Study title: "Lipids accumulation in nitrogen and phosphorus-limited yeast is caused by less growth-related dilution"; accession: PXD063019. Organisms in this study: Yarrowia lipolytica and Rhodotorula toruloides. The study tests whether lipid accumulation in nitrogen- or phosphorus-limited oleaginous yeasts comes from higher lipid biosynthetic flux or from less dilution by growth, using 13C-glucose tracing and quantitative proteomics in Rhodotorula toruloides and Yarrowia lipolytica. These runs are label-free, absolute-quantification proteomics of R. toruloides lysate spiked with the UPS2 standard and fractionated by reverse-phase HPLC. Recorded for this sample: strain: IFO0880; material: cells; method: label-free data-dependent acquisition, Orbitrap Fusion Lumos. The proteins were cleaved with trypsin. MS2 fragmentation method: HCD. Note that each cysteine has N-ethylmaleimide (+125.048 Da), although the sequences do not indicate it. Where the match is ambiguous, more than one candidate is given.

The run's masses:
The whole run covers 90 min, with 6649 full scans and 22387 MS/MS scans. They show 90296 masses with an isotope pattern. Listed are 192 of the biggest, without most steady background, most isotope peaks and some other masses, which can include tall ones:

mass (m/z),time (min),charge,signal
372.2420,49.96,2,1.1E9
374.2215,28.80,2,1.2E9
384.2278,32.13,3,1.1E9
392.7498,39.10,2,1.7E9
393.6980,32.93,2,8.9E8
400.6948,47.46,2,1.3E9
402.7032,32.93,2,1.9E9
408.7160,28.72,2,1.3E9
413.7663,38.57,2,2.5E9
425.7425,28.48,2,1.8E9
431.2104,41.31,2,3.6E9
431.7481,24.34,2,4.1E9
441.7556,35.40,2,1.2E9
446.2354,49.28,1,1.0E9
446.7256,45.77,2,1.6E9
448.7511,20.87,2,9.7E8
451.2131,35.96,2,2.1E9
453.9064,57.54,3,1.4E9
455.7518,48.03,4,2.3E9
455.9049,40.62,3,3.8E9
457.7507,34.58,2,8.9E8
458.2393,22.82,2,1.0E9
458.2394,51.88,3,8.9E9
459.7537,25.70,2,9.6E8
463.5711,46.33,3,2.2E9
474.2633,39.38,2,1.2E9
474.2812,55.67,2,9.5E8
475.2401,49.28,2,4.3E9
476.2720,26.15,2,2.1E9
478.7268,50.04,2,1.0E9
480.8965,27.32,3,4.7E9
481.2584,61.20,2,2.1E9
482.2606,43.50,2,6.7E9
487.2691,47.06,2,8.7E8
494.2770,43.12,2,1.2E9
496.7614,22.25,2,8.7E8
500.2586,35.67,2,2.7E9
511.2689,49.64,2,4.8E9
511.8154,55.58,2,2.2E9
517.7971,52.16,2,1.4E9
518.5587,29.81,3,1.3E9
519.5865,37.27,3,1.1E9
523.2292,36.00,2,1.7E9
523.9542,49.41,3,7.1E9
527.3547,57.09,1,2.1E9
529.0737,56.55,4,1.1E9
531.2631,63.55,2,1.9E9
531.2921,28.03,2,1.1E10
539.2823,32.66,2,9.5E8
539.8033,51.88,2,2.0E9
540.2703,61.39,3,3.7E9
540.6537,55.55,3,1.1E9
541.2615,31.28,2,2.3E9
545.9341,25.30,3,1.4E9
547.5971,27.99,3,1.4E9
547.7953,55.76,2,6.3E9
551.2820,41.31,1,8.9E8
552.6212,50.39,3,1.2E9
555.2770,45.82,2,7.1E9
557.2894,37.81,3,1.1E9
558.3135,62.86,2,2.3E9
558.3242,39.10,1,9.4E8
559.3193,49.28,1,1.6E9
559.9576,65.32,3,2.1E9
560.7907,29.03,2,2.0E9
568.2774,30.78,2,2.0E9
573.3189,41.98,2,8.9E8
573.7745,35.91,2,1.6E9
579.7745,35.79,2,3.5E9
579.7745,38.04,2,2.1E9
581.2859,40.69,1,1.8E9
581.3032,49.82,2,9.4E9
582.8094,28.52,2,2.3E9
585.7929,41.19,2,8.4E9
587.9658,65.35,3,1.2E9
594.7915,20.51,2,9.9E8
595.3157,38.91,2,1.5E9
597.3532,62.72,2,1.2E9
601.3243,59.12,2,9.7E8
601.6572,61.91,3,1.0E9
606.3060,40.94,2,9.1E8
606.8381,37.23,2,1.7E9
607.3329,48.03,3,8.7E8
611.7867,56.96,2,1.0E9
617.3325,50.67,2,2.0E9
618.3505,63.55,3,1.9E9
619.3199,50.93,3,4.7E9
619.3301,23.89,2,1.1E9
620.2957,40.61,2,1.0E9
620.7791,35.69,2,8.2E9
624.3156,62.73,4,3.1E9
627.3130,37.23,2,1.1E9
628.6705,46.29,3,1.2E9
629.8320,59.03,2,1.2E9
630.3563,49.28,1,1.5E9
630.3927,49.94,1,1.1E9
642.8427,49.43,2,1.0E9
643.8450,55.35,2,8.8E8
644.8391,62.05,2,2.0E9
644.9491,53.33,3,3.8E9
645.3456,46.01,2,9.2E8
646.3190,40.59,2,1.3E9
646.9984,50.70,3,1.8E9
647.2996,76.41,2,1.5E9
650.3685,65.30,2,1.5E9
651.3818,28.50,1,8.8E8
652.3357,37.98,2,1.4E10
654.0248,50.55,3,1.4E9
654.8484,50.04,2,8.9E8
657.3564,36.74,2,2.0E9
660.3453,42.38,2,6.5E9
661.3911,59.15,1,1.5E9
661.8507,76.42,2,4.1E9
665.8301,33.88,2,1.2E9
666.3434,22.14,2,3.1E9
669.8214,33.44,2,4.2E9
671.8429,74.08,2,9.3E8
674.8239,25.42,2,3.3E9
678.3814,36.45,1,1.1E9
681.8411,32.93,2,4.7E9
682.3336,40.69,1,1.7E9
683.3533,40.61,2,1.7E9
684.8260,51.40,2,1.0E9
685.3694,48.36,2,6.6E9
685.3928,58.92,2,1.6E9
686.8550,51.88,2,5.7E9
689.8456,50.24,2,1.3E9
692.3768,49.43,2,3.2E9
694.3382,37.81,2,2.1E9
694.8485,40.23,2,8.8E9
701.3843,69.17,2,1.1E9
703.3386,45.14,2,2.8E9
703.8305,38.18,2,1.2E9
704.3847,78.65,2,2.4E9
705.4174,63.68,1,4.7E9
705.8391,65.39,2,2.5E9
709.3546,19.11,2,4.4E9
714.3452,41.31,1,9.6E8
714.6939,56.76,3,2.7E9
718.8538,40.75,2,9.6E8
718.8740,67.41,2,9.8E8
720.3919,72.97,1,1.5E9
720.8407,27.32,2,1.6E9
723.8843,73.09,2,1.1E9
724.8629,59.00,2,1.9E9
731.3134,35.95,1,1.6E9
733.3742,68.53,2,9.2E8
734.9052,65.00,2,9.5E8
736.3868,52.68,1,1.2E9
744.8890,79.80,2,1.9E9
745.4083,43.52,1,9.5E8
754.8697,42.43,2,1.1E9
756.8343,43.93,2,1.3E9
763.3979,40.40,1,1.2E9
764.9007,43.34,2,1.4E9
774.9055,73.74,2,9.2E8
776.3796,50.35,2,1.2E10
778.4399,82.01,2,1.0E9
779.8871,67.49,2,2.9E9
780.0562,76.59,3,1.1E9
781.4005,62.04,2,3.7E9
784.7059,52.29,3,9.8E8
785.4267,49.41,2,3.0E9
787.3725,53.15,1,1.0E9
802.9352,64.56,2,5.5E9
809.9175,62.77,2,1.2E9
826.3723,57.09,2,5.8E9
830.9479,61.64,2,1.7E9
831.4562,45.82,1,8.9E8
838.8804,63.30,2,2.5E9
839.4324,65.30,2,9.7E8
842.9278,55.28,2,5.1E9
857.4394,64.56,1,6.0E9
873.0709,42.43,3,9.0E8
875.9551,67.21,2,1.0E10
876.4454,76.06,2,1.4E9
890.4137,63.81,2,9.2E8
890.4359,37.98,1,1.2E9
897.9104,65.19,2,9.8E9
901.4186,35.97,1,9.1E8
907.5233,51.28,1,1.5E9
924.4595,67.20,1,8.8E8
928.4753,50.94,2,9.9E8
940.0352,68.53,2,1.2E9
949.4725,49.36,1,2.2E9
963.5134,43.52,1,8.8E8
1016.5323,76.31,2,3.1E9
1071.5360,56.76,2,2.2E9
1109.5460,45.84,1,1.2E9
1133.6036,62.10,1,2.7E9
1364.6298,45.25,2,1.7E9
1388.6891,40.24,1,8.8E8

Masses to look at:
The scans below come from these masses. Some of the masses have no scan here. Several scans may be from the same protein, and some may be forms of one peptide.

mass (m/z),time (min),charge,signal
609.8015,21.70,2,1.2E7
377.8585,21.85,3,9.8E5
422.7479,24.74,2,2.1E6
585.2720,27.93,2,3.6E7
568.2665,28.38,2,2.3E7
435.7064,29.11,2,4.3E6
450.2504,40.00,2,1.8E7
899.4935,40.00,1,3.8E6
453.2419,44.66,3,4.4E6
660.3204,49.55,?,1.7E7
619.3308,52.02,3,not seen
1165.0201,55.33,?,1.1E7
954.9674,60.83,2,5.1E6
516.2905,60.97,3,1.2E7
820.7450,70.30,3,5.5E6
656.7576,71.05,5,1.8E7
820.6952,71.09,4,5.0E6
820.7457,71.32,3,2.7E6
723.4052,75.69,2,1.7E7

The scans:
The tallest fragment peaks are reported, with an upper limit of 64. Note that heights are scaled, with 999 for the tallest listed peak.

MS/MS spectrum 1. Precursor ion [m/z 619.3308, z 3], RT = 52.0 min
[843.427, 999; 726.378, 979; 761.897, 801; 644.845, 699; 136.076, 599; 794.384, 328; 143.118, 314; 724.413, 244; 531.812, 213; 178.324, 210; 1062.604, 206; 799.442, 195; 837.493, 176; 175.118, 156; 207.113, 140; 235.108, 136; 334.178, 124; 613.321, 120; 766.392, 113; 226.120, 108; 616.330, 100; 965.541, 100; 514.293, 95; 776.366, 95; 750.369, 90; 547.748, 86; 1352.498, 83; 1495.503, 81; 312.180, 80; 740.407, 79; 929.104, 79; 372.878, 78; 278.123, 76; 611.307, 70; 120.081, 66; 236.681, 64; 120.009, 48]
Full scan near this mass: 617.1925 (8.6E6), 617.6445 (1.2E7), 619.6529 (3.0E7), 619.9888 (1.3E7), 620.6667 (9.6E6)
Annotation: y1 (175.118), y2 (312.180), y6 (724.413), y7 (837.493), y8 (965.541), y9 (1062.604), y9 2+ (531.812), b8 (794.384), b8-H2O (776.366), precursor-H2O 3+ (613.321), imm(Y) (136.076)
Peptide: RAGYASSTPQLDALIHR [0.90]

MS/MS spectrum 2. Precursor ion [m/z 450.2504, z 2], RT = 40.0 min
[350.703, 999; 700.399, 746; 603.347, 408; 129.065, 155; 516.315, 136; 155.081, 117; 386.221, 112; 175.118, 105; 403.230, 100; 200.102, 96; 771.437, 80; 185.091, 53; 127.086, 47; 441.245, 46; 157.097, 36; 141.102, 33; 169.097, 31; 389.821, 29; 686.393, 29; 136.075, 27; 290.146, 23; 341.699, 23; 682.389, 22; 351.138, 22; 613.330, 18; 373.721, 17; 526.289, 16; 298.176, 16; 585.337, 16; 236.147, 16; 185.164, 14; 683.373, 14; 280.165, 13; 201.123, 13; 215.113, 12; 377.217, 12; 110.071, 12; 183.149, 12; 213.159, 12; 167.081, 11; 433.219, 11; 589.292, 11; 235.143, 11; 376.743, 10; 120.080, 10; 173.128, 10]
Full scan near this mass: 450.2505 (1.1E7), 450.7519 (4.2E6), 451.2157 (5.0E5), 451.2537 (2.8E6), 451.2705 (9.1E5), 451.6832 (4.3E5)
Annotation: y1 (175.118), y2 (290.146), y3 (403.230), y4 (516.315), y5 (603.347), y6 (700.399), y6 2+ (350.703), y7 (771.437), y7 2+ (386.221), b2 (129.065), b3 (200.102), y5-H2O (585.337), y6-H2O (682.389), y6-NH3 (683.373), y6-H2O 2+ (341.699), y7-H2O 2+ (377.217), precursor-H2O 2+ (441.245), internal-AP-CO (141.102), internal-PS-CO (157.097), internal-PS-H2O (167.081), internal-AP (169.097), internal-SL-CO (173.128), internal-PS (185.091), internal-SL (201.123), internal-PSL-H2O (280.165), internal-PSL (298.176), internal-PSLLD (526.289)
Peptide: GAAPSLLDR [0.99]

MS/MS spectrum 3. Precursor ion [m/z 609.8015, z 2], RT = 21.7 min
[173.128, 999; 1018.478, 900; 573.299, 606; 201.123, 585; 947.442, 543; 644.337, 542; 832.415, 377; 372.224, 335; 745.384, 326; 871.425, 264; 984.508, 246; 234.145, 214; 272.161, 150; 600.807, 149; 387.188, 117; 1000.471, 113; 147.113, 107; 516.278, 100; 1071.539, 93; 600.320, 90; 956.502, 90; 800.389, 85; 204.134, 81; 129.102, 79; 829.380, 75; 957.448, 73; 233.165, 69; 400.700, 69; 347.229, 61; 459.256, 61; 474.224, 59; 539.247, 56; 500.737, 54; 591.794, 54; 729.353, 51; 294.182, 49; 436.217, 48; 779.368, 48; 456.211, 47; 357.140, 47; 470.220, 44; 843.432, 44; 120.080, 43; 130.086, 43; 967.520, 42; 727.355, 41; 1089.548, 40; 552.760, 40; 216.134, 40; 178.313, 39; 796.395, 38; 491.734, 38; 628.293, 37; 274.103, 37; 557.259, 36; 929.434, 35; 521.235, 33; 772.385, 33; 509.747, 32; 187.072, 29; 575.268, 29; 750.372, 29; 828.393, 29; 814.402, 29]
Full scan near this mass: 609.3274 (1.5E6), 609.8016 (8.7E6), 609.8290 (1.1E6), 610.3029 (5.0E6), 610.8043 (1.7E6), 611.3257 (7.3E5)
Annotation: y1 (147.113), y2 (204.134), y4 (372.224), y5 (459.256), y6 (516.278), y7 (573.299), y8 (644.337), y9 (745.384), y10 (832.415), y11 (947.442), y12 (1018.478), y12 2+ (509.747), b2 (201.123), b3 (272.161), b4 (387.188), b5 (474.224), b6 (575.268), y1-H2O (129.102), y1-NH3 (130.086), y10-H2O (814.402), y11-H2O (929.434), y12-H2O (1000.471), y12-H2O 2+ (500.737), b5-H2O (456.211), b6-H2O (557.259), b7-H2O (628.293), a2 (173.128), internal-AD (187.072), internal-ADS (274.103)
Peptide: SLADSTAGGSPAGK [0.99]
Likely also present: RLSEENAALSK/2 at m/z 609.33, with y2 (234.145), y3 (347.229), b6 (729.353), b7 (800.389), b8 (871.425), b9 (984.508), b10 (1071.539)

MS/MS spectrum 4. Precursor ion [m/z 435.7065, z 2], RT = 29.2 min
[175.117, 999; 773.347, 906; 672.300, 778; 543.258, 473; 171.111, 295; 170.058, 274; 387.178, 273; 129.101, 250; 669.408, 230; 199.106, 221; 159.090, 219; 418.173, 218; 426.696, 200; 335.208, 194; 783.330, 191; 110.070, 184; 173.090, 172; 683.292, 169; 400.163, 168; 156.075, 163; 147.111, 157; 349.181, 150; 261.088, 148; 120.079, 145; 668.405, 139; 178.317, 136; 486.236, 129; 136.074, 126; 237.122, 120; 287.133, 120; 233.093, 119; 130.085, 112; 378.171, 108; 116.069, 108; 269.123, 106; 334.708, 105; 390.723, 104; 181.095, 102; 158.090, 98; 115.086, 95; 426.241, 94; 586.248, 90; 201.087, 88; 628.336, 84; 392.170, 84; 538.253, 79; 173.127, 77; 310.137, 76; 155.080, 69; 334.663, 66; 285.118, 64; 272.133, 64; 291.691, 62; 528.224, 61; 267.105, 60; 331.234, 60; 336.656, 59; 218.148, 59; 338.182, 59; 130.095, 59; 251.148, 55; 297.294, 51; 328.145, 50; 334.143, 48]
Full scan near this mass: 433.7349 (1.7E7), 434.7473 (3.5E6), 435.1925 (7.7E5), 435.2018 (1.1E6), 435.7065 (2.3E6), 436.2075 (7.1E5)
Annotation: y1 (175.117), y3 (349.181), y4 (486.236), y5 (543.258), y5 2+ (272.133), y6 (672.300), y6 2+ (336.656), y7 (773.347), y7 2+ (387.178), b2 (199.106), b3 (328.145), y1-NH3 (158.090), y7-H2O 2+ (378.171), b2-H2O (181.095), b3-H2O (310.137), a2 (171.111), precursor-H2O 2+ (426.696), imm(H) (110.070)
Peptide: PTEGHSSR [0.99]

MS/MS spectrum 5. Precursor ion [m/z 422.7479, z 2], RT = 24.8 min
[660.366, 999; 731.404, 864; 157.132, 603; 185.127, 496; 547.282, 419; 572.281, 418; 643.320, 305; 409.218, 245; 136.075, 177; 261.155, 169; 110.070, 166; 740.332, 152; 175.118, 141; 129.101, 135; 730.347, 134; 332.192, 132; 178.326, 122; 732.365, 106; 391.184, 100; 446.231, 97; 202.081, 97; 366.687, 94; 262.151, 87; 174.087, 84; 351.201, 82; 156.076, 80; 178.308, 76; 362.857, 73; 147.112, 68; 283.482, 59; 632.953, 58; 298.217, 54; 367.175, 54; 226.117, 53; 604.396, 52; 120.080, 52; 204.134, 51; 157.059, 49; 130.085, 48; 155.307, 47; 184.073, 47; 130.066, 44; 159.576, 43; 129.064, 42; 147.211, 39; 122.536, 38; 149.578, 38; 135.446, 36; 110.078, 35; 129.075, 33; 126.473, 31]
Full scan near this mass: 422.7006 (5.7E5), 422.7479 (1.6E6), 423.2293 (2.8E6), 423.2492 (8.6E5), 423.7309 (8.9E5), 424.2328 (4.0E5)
Annotation: y1 (147.112), y2 (261.155), y3 (332.192), y4 (446.231), y5 (547.282), y6 (660.366), y7 (731.404), b2 (185.127), y1-H2O (129.101), y1-NH3 (130.085), a2 (157.132)
Peptide: IALTNANK [0.99]

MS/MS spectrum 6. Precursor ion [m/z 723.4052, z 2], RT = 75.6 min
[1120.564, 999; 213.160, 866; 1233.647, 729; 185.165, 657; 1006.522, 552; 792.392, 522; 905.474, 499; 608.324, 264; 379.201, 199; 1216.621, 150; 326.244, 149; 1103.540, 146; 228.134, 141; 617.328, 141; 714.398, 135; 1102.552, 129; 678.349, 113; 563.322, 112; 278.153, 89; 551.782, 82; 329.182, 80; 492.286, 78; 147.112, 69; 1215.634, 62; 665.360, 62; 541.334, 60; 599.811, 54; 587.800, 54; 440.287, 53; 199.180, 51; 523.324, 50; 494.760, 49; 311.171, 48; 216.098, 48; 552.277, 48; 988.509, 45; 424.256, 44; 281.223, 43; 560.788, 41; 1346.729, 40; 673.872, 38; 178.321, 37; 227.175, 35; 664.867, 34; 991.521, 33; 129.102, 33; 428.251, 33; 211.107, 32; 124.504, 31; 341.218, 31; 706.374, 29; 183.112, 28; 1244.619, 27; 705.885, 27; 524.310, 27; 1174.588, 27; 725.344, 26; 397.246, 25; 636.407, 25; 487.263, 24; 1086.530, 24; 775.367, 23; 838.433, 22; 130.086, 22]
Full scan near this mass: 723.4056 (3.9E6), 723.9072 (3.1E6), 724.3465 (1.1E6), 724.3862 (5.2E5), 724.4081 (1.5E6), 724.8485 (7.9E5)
Annotation: y1 (147.112), y2 (278.153), y3 (379.201), y4 (492.286), y5 (563.322), y6 (678.349), y7 (792.392), y8 (905.474), y9 (1006.522), y10 (1120.564), y10 2+ (560.788), y11 (1233.647), y11 2+ (617.328), y12 (1346.729), y12 2+ (673.872), b2 (213.160), b3 (326.244), b4 (440.287), b5 (541.334), y1-H2O (129.102), y1-NH3 (130.086), y7-NH3 (775.367), y9-H2O (988.509), y9-H2O 2+ (494.760), y10-H2O (1102.552), y10-NH3 (1103.540), y10-H2O 2+ (551.782), y10-NH3 2+ (552.277), y11-H2O (1215.634), y11-NH3 (1216.621), y11-H2O 2+ (608.324), y12-H2O 2+ (664.867), y12-NH3 2+ (665.360), b5-H2O (523.324), b5-NH3 (524.310), b6-H2O (636.407), a2 (185.165), precursor-H2O 2+ (714.398), internal-LL-CO (199.180), internal-NT (216.098), internal-LL (227.175), internal-LN (228.134), internal-LNT-H2O (311.171), internal-LNT (329.182), internal-LLN (341.218)
Peptide: VLLNTLNDALTMK [0.99]

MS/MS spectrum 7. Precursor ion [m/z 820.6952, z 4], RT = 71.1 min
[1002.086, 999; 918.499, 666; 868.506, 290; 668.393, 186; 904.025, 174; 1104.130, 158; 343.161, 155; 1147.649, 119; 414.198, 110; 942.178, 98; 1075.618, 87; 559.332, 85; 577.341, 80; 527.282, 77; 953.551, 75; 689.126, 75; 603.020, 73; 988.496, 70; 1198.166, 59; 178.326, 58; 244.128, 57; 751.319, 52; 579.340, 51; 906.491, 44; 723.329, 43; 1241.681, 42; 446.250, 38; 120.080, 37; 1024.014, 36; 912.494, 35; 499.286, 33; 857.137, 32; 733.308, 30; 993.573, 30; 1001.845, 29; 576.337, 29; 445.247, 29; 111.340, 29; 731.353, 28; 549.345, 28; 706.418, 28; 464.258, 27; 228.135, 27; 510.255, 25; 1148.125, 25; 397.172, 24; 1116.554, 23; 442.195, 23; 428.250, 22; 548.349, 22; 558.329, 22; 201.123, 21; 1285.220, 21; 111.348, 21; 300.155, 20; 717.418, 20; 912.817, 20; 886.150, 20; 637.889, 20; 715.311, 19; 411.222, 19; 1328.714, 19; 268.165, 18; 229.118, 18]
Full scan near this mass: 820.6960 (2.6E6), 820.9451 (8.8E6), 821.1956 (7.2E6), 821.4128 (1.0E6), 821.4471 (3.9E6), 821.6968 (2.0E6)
Annotation: y11 2+ (637.889), y12 2+ (706.418), y15 2+ (868.506), y15 3+ (579.340), y16 2+ (904.025), y16 3+ (603.020), y17 2+ (953.551), y18 2+ (1002.086), y18 3+ (668.393), y19 2+ (1075.618), y19 3+ (717.418), y20 2+ (1104.130), y21 2+ (1147.649), y22 2+ (1198.166), y23 2+ (1241.681), y24 3+ (857.137), y25 2+ (1328.714), y25 3+ (886.150), y26 3+ (918.499), y27 3+ (942.178), b2 (228.135), b3 (343.161), b5 (527.282), y18-NH3 2+ (993.573), b5-NH3 (510.255), a5 (499.286), internal-SL (201.123), internal-DL (229.118), internal-PVA (268.165), internal-DLA (300.155), internal-NDLA (414.198), imm(F) (120.080)
Peptide: LNDLAPSSSTSGFPVAPNLHLIPRPVHSLSR [0.99]

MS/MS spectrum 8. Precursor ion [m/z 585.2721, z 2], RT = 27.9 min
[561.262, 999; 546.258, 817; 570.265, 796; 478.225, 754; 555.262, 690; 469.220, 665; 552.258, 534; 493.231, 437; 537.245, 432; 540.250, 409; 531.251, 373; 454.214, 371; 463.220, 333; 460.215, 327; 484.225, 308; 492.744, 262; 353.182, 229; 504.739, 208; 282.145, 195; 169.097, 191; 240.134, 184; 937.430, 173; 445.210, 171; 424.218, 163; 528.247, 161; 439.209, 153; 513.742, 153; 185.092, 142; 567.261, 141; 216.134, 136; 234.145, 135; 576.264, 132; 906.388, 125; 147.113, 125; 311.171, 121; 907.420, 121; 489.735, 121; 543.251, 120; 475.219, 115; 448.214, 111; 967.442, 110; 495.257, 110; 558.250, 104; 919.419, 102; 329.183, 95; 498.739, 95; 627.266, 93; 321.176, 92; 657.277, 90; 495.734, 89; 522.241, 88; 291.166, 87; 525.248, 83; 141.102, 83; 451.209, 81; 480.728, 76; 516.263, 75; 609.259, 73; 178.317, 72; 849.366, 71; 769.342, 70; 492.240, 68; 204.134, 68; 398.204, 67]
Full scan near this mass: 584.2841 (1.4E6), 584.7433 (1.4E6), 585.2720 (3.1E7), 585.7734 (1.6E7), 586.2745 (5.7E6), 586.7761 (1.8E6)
Annotation: -
Peptide: not identified

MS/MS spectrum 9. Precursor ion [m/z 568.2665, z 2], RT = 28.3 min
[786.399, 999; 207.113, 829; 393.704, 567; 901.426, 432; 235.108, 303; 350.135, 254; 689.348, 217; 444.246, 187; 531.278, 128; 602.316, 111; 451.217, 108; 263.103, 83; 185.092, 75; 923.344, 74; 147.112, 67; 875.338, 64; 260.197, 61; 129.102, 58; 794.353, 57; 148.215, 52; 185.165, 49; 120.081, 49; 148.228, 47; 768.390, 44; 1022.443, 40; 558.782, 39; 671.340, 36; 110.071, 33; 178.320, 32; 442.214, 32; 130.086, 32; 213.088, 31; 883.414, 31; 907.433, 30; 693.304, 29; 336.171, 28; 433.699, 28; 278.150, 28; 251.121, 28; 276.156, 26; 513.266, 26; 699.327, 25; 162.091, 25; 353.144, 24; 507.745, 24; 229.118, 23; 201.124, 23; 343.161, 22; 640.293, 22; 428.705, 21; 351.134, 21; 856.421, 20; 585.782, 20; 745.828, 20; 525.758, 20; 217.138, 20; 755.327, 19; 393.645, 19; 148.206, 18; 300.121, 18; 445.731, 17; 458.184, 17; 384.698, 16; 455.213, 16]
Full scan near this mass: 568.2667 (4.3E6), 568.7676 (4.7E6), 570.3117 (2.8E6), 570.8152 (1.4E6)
Annotation: y1 (147.112), y2 (276.156), y4 (444.246), y5 (531.278), y6 (602.316), y7 (689.348), y8 (786.399), y8 2+ (393.704), y9 (901.426), y9 2+ (451.217), b2 (235.108), b3 (350.135), y1-H2O (129.102), y1-NH3 (130.086), y5-H2O (513.266), y7-H2O (671.340), y7-H2O 2+ (336.171), y8-H2O (768.390), y8-H2O 2+ (384.698), y9-H2O (883.414), y9-H2O 2+ (442.214), a2 (207.113), internal-PS (185.092), internal-DP (213.088), internal-FD (263.103), internal-DPS (300.121), internal-PSAS (343.161), imm(F) (120.081)
Peptide: SFDPSASPAEK [0.99]

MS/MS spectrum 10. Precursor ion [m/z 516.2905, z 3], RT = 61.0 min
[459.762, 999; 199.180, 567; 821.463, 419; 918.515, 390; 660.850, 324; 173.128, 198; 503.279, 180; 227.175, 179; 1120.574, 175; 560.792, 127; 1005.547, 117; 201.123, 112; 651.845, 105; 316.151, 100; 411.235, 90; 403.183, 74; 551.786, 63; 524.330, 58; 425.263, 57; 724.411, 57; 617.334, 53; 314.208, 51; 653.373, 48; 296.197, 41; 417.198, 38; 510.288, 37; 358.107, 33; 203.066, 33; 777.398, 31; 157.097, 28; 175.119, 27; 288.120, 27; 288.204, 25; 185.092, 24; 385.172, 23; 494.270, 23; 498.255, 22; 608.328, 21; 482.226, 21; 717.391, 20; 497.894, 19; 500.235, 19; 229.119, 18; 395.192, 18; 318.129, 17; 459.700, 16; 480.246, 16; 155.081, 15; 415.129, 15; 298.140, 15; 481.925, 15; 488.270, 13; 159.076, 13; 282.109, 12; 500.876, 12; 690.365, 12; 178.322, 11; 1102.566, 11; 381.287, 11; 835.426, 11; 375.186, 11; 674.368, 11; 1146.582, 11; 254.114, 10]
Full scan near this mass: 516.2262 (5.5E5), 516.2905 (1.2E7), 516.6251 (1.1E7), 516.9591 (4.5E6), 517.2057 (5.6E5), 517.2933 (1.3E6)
Annotation: y1 (175.119), y2 (288.204), y3 (425.263), y4 (524.330), y5 (653.373), y6 (724.411), y7 (821.463), y7 2+ (411.235), y8 (918.515), y8 2+ (459.762), y9 (1005.547), y9 2+ (503.279), y10 (1120.574), y10 2+ (560.792), y11 2+ (617.334), y12 2+ (660.850), y13 2+ (717.391), b2 (227.175), b3 (314.208), y9-H2O 2+ (494.270), y10-H2O (1102.566), y10-H2O 2+ (551.786), y11-H2O 2+ (608.328), y12-H2O 2+ (651.845), b3-H2O (296.197), a2 (199.180), precursor-H2O 3+ (510.288), internal-SP-CO (157.097), internal-IS-CO (173.128), internal-SP (185.092), internal-IS (201.123), internal-DS (203.066), internal-LD (229.119), internal-PAE (298.140), internal-SLD (316.151), internal-PPAE (395.192), internal-SLDS (403.183)
Peptide: LISLDSPPAEVHLR [0.99]

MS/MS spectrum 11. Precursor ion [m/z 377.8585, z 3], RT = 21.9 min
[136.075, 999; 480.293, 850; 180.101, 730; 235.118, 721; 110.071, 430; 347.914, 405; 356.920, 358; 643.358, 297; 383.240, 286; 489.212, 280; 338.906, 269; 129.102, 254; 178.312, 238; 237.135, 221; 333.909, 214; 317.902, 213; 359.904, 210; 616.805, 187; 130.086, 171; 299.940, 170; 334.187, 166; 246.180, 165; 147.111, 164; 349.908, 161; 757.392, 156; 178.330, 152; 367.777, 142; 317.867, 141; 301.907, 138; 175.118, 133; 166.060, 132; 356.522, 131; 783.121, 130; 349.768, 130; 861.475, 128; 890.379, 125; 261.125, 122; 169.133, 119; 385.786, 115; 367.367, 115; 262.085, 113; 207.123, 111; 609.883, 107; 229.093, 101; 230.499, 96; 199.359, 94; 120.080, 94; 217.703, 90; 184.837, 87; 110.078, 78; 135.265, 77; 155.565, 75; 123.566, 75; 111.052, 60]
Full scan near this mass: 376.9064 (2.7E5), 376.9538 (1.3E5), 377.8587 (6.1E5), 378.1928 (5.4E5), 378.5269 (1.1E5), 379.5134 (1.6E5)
Annotation: y1 (147.111), y2 (246.180), y3 (383.240), y4 (480.293), y5 (643.358), y6 (757.392), b2 (261.125), b4 (489.212), y1-H2O (129.102), y1-NH3 (130.086), precursor-CH4SO 3+ (356.522), internal-PHV (334.187), imm(H) (110.071), imm(Y) (136.075)
Peptide: LM[Oxidation]NNYPHVK [0.99]

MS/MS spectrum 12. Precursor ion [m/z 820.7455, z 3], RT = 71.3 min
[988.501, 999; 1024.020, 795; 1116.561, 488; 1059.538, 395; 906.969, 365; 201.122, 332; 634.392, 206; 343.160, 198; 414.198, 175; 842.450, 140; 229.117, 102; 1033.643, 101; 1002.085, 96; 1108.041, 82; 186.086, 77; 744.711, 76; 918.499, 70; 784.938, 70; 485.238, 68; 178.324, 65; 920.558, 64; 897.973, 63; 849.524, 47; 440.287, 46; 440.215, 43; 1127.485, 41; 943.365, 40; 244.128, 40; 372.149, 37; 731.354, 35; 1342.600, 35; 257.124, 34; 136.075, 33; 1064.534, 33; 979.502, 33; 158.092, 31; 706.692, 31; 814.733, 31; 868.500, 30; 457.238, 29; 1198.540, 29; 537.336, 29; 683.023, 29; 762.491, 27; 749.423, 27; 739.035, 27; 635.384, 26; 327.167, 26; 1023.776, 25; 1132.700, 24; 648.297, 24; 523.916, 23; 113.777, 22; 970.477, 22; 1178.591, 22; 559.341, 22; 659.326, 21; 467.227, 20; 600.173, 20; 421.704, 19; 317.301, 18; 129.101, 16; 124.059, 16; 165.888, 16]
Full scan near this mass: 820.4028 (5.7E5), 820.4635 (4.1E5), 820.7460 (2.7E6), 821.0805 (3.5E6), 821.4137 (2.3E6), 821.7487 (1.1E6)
Annotation: y4 (440.287), y5 (537.336), y6 (634.392), y7 (762.491), y8 (849.524), y9 (920.558), y10 (1033.643), y11 (1132.700), y12 2+ (635.384), y13 2+ (749.423), y14 2+ (784.938), y15 2+ (842.450), y16 2+ (906.969), y17 2+ (988.501), y18 2+ (1024.020), y19 2+ (1059.538), y19 3+ (706.692), y20 2+ (1116.561), y20 3+ (744.711), b2 (229.117), b3 (343.160), b4 (414.198), b5 (485.238), b6 (648.297), b20 2+ (1108.041), y1-H2O (129.101), y16-H2O 2+ (897.973), y17-H2O 2+ (979.502), b5-H2O (467.227), a2 (201.122), a5 (457.238), precursor-H2O 3+ (814.733), internal-NA-CO (158.092), internal-NA (186.086), internal-NAA (257.124), imm(Y) (136.075)
Peptide: DINAAYEDACHVLASKPPPPVK [0.99]

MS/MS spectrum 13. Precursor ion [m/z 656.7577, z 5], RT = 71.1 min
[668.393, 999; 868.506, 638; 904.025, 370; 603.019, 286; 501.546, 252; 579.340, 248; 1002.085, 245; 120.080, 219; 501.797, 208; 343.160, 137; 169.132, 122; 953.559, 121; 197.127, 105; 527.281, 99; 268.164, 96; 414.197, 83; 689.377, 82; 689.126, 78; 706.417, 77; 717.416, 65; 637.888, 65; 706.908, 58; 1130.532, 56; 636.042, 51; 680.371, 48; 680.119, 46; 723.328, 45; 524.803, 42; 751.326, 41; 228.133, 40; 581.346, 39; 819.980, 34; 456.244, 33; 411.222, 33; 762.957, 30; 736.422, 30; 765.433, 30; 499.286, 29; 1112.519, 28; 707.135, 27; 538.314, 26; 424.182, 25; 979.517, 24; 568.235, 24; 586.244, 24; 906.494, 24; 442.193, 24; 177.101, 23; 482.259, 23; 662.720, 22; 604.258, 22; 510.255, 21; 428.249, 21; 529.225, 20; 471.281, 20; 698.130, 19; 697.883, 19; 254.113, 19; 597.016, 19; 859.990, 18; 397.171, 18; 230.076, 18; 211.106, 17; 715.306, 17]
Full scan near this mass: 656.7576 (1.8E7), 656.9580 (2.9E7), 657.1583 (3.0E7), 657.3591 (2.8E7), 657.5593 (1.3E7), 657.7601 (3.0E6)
The same neutral mass as scan 7, at another charge and at about the same time. Recurring here: that scan's y15 2+, y15 3+, y16 2+, y16 3+, y17 2+, y18 2+, y18 3+ and y19 3+.
Annotation: y9 2+ (524.803), y10 2+ (581.346), y11 2+ (637.888), y12 2+ (706.417), y12 3+ (471.281), y13 2+ (762.957), y14 2+ (819.980), y15 2+ (868.506), y15 3+ (579.340), y16 2+ (904.025), y16 3+ (603.019), y17 2+ (953.559), y17 3+ (636.042), y18 2+ (1002.085), y18 3+ (668.393), y19 3+ (717.416), y20 3+ (736.422), y21 3+ (765.433), b2 (228.133), b3 (343.160), b4 (456.244), b5 (527.281), b12 (1130.532), y15-NH3 2+ (859.990), b2-NH3 (211.106), b5-NH3 (510.255), b12-H2O (1112.519), a4 (428.249), a5 (499.286), internal-PV-CO (169.132), internal-PV (197.127), internal-ND (230.076), internal-PVA (268.164), internal-NDLA (414.197), imm(F) (120.080)
Peptide: LNDLAPSSSTSGFPVAPNLHLIPRPVHSLSR [0.99]

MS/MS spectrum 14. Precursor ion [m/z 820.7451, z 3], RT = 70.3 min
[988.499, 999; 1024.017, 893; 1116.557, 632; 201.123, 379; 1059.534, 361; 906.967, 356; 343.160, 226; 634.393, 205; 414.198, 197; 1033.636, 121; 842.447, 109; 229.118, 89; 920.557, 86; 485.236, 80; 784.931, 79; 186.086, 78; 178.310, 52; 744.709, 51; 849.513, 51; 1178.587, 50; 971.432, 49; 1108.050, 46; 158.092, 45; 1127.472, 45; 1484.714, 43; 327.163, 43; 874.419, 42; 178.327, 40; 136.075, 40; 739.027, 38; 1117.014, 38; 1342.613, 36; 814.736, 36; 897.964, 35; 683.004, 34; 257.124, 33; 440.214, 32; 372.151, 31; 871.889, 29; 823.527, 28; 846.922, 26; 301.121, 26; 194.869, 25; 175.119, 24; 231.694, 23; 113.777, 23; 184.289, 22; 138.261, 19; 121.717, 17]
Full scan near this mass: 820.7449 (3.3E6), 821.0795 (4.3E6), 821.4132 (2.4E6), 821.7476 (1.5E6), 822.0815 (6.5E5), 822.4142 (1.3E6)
The same precursor as scan 12. The peaks in common include that scan's y14 2+, y15 2+, y16 2+, y17 2+, y18 2+, y19 2+, y20 2+ and y20 3+.
Annotation: y6 (634.393), y8 (849.513), y9 (920.557), y10 (1033.636), y14 2+ (784.931), y15 2+ (842.447), y16 2+ (906.967), y17 2+ (988.499), y18 2+ (1024.017), y19 2+ (1059.534), y20 2+ (1116.557), y20 3+ (744.709), b2 (229.118), b3 (343.160), b4 (414.198), b5 (485.236), y16-H2O 2+ (897.964), a2 (201.123), precursor-H2O 3+ (814.736), internal-NA-CO (158.092), internal-NA (186.086), internal-NAA (257.124), imm(Y) (136.075)
Peptide: DINAAYEDACHVLASKPPPPVK [0.99]

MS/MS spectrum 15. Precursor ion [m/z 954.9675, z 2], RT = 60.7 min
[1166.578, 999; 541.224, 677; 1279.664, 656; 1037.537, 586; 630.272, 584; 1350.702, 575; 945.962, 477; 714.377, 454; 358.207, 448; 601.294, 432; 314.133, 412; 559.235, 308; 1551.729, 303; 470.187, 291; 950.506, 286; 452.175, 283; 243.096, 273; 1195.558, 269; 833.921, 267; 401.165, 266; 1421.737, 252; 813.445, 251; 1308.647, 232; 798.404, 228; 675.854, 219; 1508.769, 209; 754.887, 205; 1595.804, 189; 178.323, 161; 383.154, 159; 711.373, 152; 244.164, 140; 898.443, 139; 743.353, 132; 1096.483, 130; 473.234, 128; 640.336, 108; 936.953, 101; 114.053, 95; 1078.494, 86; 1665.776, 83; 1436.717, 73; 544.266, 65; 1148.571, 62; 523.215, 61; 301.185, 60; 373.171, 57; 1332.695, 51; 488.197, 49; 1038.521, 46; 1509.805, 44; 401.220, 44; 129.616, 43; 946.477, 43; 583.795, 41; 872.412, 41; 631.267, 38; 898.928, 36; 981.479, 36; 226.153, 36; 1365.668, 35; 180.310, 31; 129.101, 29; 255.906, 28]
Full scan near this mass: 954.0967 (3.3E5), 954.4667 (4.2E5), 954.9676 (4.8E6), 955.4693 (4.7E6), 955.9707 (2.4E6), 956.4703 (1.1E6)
Annotation: y2 (244.164), y3 (301.185), y4 (358.207), y5 (473.234), y6 (544.266), y7 (601.294), y8 (714.377), y9 (813.445), y10 (950.506), y11 (1037.537), y12 (1166.578), y12 2+ (583.795), y13 (1279.664), y13 2+ (640.336), y14 (1350.702), y14 2+ (675.854), y15 (1421.737), y15 2+ (711.373), y16 (1508.769), y16 2+ (754.887), y17 (1595.804), y17 2+ (798.404), y18 2+ (833.921), y19 2+ (898.443), b1 (114.053), b2 (243.096), b3 (314.133), b4 (401.165), b5 (488.197), b6 (559.235), b7 (630.272), b8 (743.353), b11 (1096.483), b12 (1195.558), b13 (1308.647), b14 (1365.668), b16 (1551.729), b18 (1665.776), y1-H2O (129.101), y2-H2O (226.153), y12-H2O (1148.571), y14-H2O (1332.695), b4-H2O (383.154), b5-H2O (470.187), b6-H2O (541.224), a4 (373.171), precursor-H2O 2+ (945.962)
Peptide: [Acetyl]-AEASSAAIESHVLGADGGPK [0.99]

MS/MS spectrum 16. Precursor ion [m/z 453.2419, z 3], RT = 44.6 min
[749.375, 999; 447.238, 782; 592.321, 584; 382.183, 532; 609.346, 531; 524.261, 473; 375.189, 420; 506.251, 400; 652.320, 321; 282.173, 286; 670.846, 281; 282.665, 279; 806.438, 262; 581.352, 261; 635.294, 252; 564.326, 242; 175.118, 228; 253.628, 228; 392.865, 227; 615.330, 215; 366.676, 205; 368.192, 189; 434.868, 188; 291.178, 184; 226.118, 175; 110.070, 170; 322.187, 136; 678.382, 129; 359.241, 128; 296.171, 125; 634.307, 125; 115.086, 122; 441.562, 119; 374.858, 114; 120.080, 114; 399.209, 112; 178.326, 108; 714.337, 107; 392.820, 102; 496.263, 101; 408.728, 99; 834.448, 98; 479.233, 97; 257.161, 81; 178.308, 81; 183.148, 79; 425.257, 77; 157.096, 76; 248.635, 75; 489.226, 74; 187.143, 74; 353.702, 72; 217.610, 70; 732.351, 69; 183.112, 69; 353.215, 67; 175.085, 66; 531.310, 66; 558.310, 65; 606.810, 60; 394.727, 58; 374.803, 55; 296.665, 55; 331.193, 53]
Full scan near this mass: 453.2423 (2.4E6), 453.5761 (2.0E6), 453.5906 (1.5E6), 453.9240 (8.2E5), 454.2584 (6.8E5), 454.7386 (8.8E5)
Annotation: y1 (175.118), y2 (322.187), y3 (524.261), y4 (652.320), y5 (749.375), y5 2+ (375.189), y8 2+ (558.310), y9 2+ (615.330), b3 (399.209), b4 (496.263), b4 2+ (248.635), b5 (609.346), b6 2+ (353.702), b7 (834.448), y3-H2O (506.251), y4-H2O (634.307), y4-NH3 (635.294), y5-NH3 (732.351), y5-NH3 2+ (366.676), y9-NH3 2+ (606.810), b3-NH3 (382.183), b4-NH3 (479.233), b5-NH3 (592.321), b5-H2O 2+ (296.171), b5-NH3 2+ (296.665), b7-H2O 2+ (408.728), a5 (581.352), precursor-H2O 3+ (447.238), internal-PQ (226.118), imm(F) (120.080)
Peptide: QNRPIPQW[Oxidation]FR [0.90]

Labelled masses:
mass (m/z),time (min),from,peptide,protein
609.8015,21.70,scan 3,SLADSTAGGSPAGK,BY PROTMAP: gi|647397055|emb|CDR39823.1| RHTO0S04e10198g1_1 [Rhodosporidium toruloides] (A0A0K3C7T5)
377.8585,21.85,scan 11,LM[Oxidation]NNYPHVK,BY PROTMAP: gi|647397055|emb|CDR39823.1| RHTO0S04e10198g1_1 [Rhodosporidium toruloides] (A0A0K3C7T5)
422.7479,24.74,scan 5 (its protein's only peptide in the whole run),IALTNANK,ER membrane protein complex subunit 2 (A0A0K3CNK8) (rests on one peptide)
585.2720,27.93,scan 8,no label,-
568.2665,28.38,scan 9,SFDPSASPAEK,BY PROTMAP: gi|647397055|emb|CDR39823.1| RHTO0S04e10198g1_1 [Rhodosporidium toruloides] (A0A0K3C7T5)
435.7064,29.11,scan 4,PTEGHSSR,BY PROTMAP: gi|647397055|emb|CDR39823.1| RHTO0S04e10198g1_1 [Rhodosporidium toruloides] (A0A0K3C7T5)
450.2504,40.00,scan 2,GAAPSLLDR,BY PROTMAP: gi|472587258|gb|EMS24757.1| protein AIR1/2 [Rhodosporidium toruloides NP11] gi|647401185|emb|CDR47257.1| RHTO0S14e01156g1_1 [Rhodosporidium toruloides] (A0A0K3C9E8)
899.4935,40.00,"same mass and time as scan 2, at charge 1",GAAPSLLDR,BY PROTMAP: gi|472587258|gb|EMS24757.1| protein AIR1/2 [Rhodosporidium toruloides NP11] gi|647401185|emb|CDR47257.1| RHTO0S14e01156g1_1 [Rhodosporidium toruloides] (A0A0K3C9E8)
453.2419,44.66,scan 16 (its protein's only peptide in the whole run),QNRPIPQW[Oxidation]FR,Large ribosomal subunit protein eL39 (A0A2T0ABY9) (rests on one peptide)
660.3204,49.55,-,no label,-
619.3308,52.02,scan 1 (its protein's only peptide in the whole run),RAGYASSTPQLDALIHR,FGENESH: predicted gene_16.17 protein (A0A0K3CRK1) (rests on one peptide)
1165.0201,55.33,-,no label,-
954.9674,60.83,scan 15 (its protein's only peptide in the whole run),[Acetyl]-AEASSAAIESHVLGADGGPK,ABC transporter (A0A2T0AHY5) (rests on one peptide)
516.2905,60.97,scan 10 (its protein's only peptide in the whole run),LISLDSPPAEVHLR,Uncharacterized protein (A0A2T0AI56) (rests on one peptide)
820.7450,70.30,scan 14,DINAAYEDACHVLASKPPPPVK,Chitin synthase (A0A0K3CR72)
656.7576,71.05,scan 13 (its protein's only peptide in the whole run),LNDLAPSSSTSGFPVAPNLHLIPRPVHSLSR,RHTO0S02e15148g1_1 (A0A061AK32) (rests on one peptide)
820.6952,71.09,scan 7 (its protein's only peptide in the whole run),LNDLAPSSSTSGFPVAPNLHLIPRPVHSLSR,RHTO0S02e15148g1_1 (A0A061AK32) (rests on one peptide)
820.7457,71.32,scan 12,DINAAYEDACHVLASKPPPPVK,Chitin synthase (A0A0K3CR72)
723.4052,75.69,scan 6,VLLNTLNDALTMK,BY PROTMAP: gi|647397055|emb|CDR39823.1| RHTO0S04e10198g1_1 [Rhodosporidium toruloides] (A0A0K3C7T5)

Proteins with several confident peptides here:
- Scans 3, 4, 6, 9 and 11: 5 peptides of BY PROTMAP: gi|647397055|emb|CDR39823.1| RHTO0S04e10198g1_1 [Rhodosporidium toruloides] (FGENESH: predicted gene_1.416, A0A0K3C7T5). These scans cover residues 31-41, 395-403, 529-541, 1078-1085 and 1517-1530 of its 1553 residues.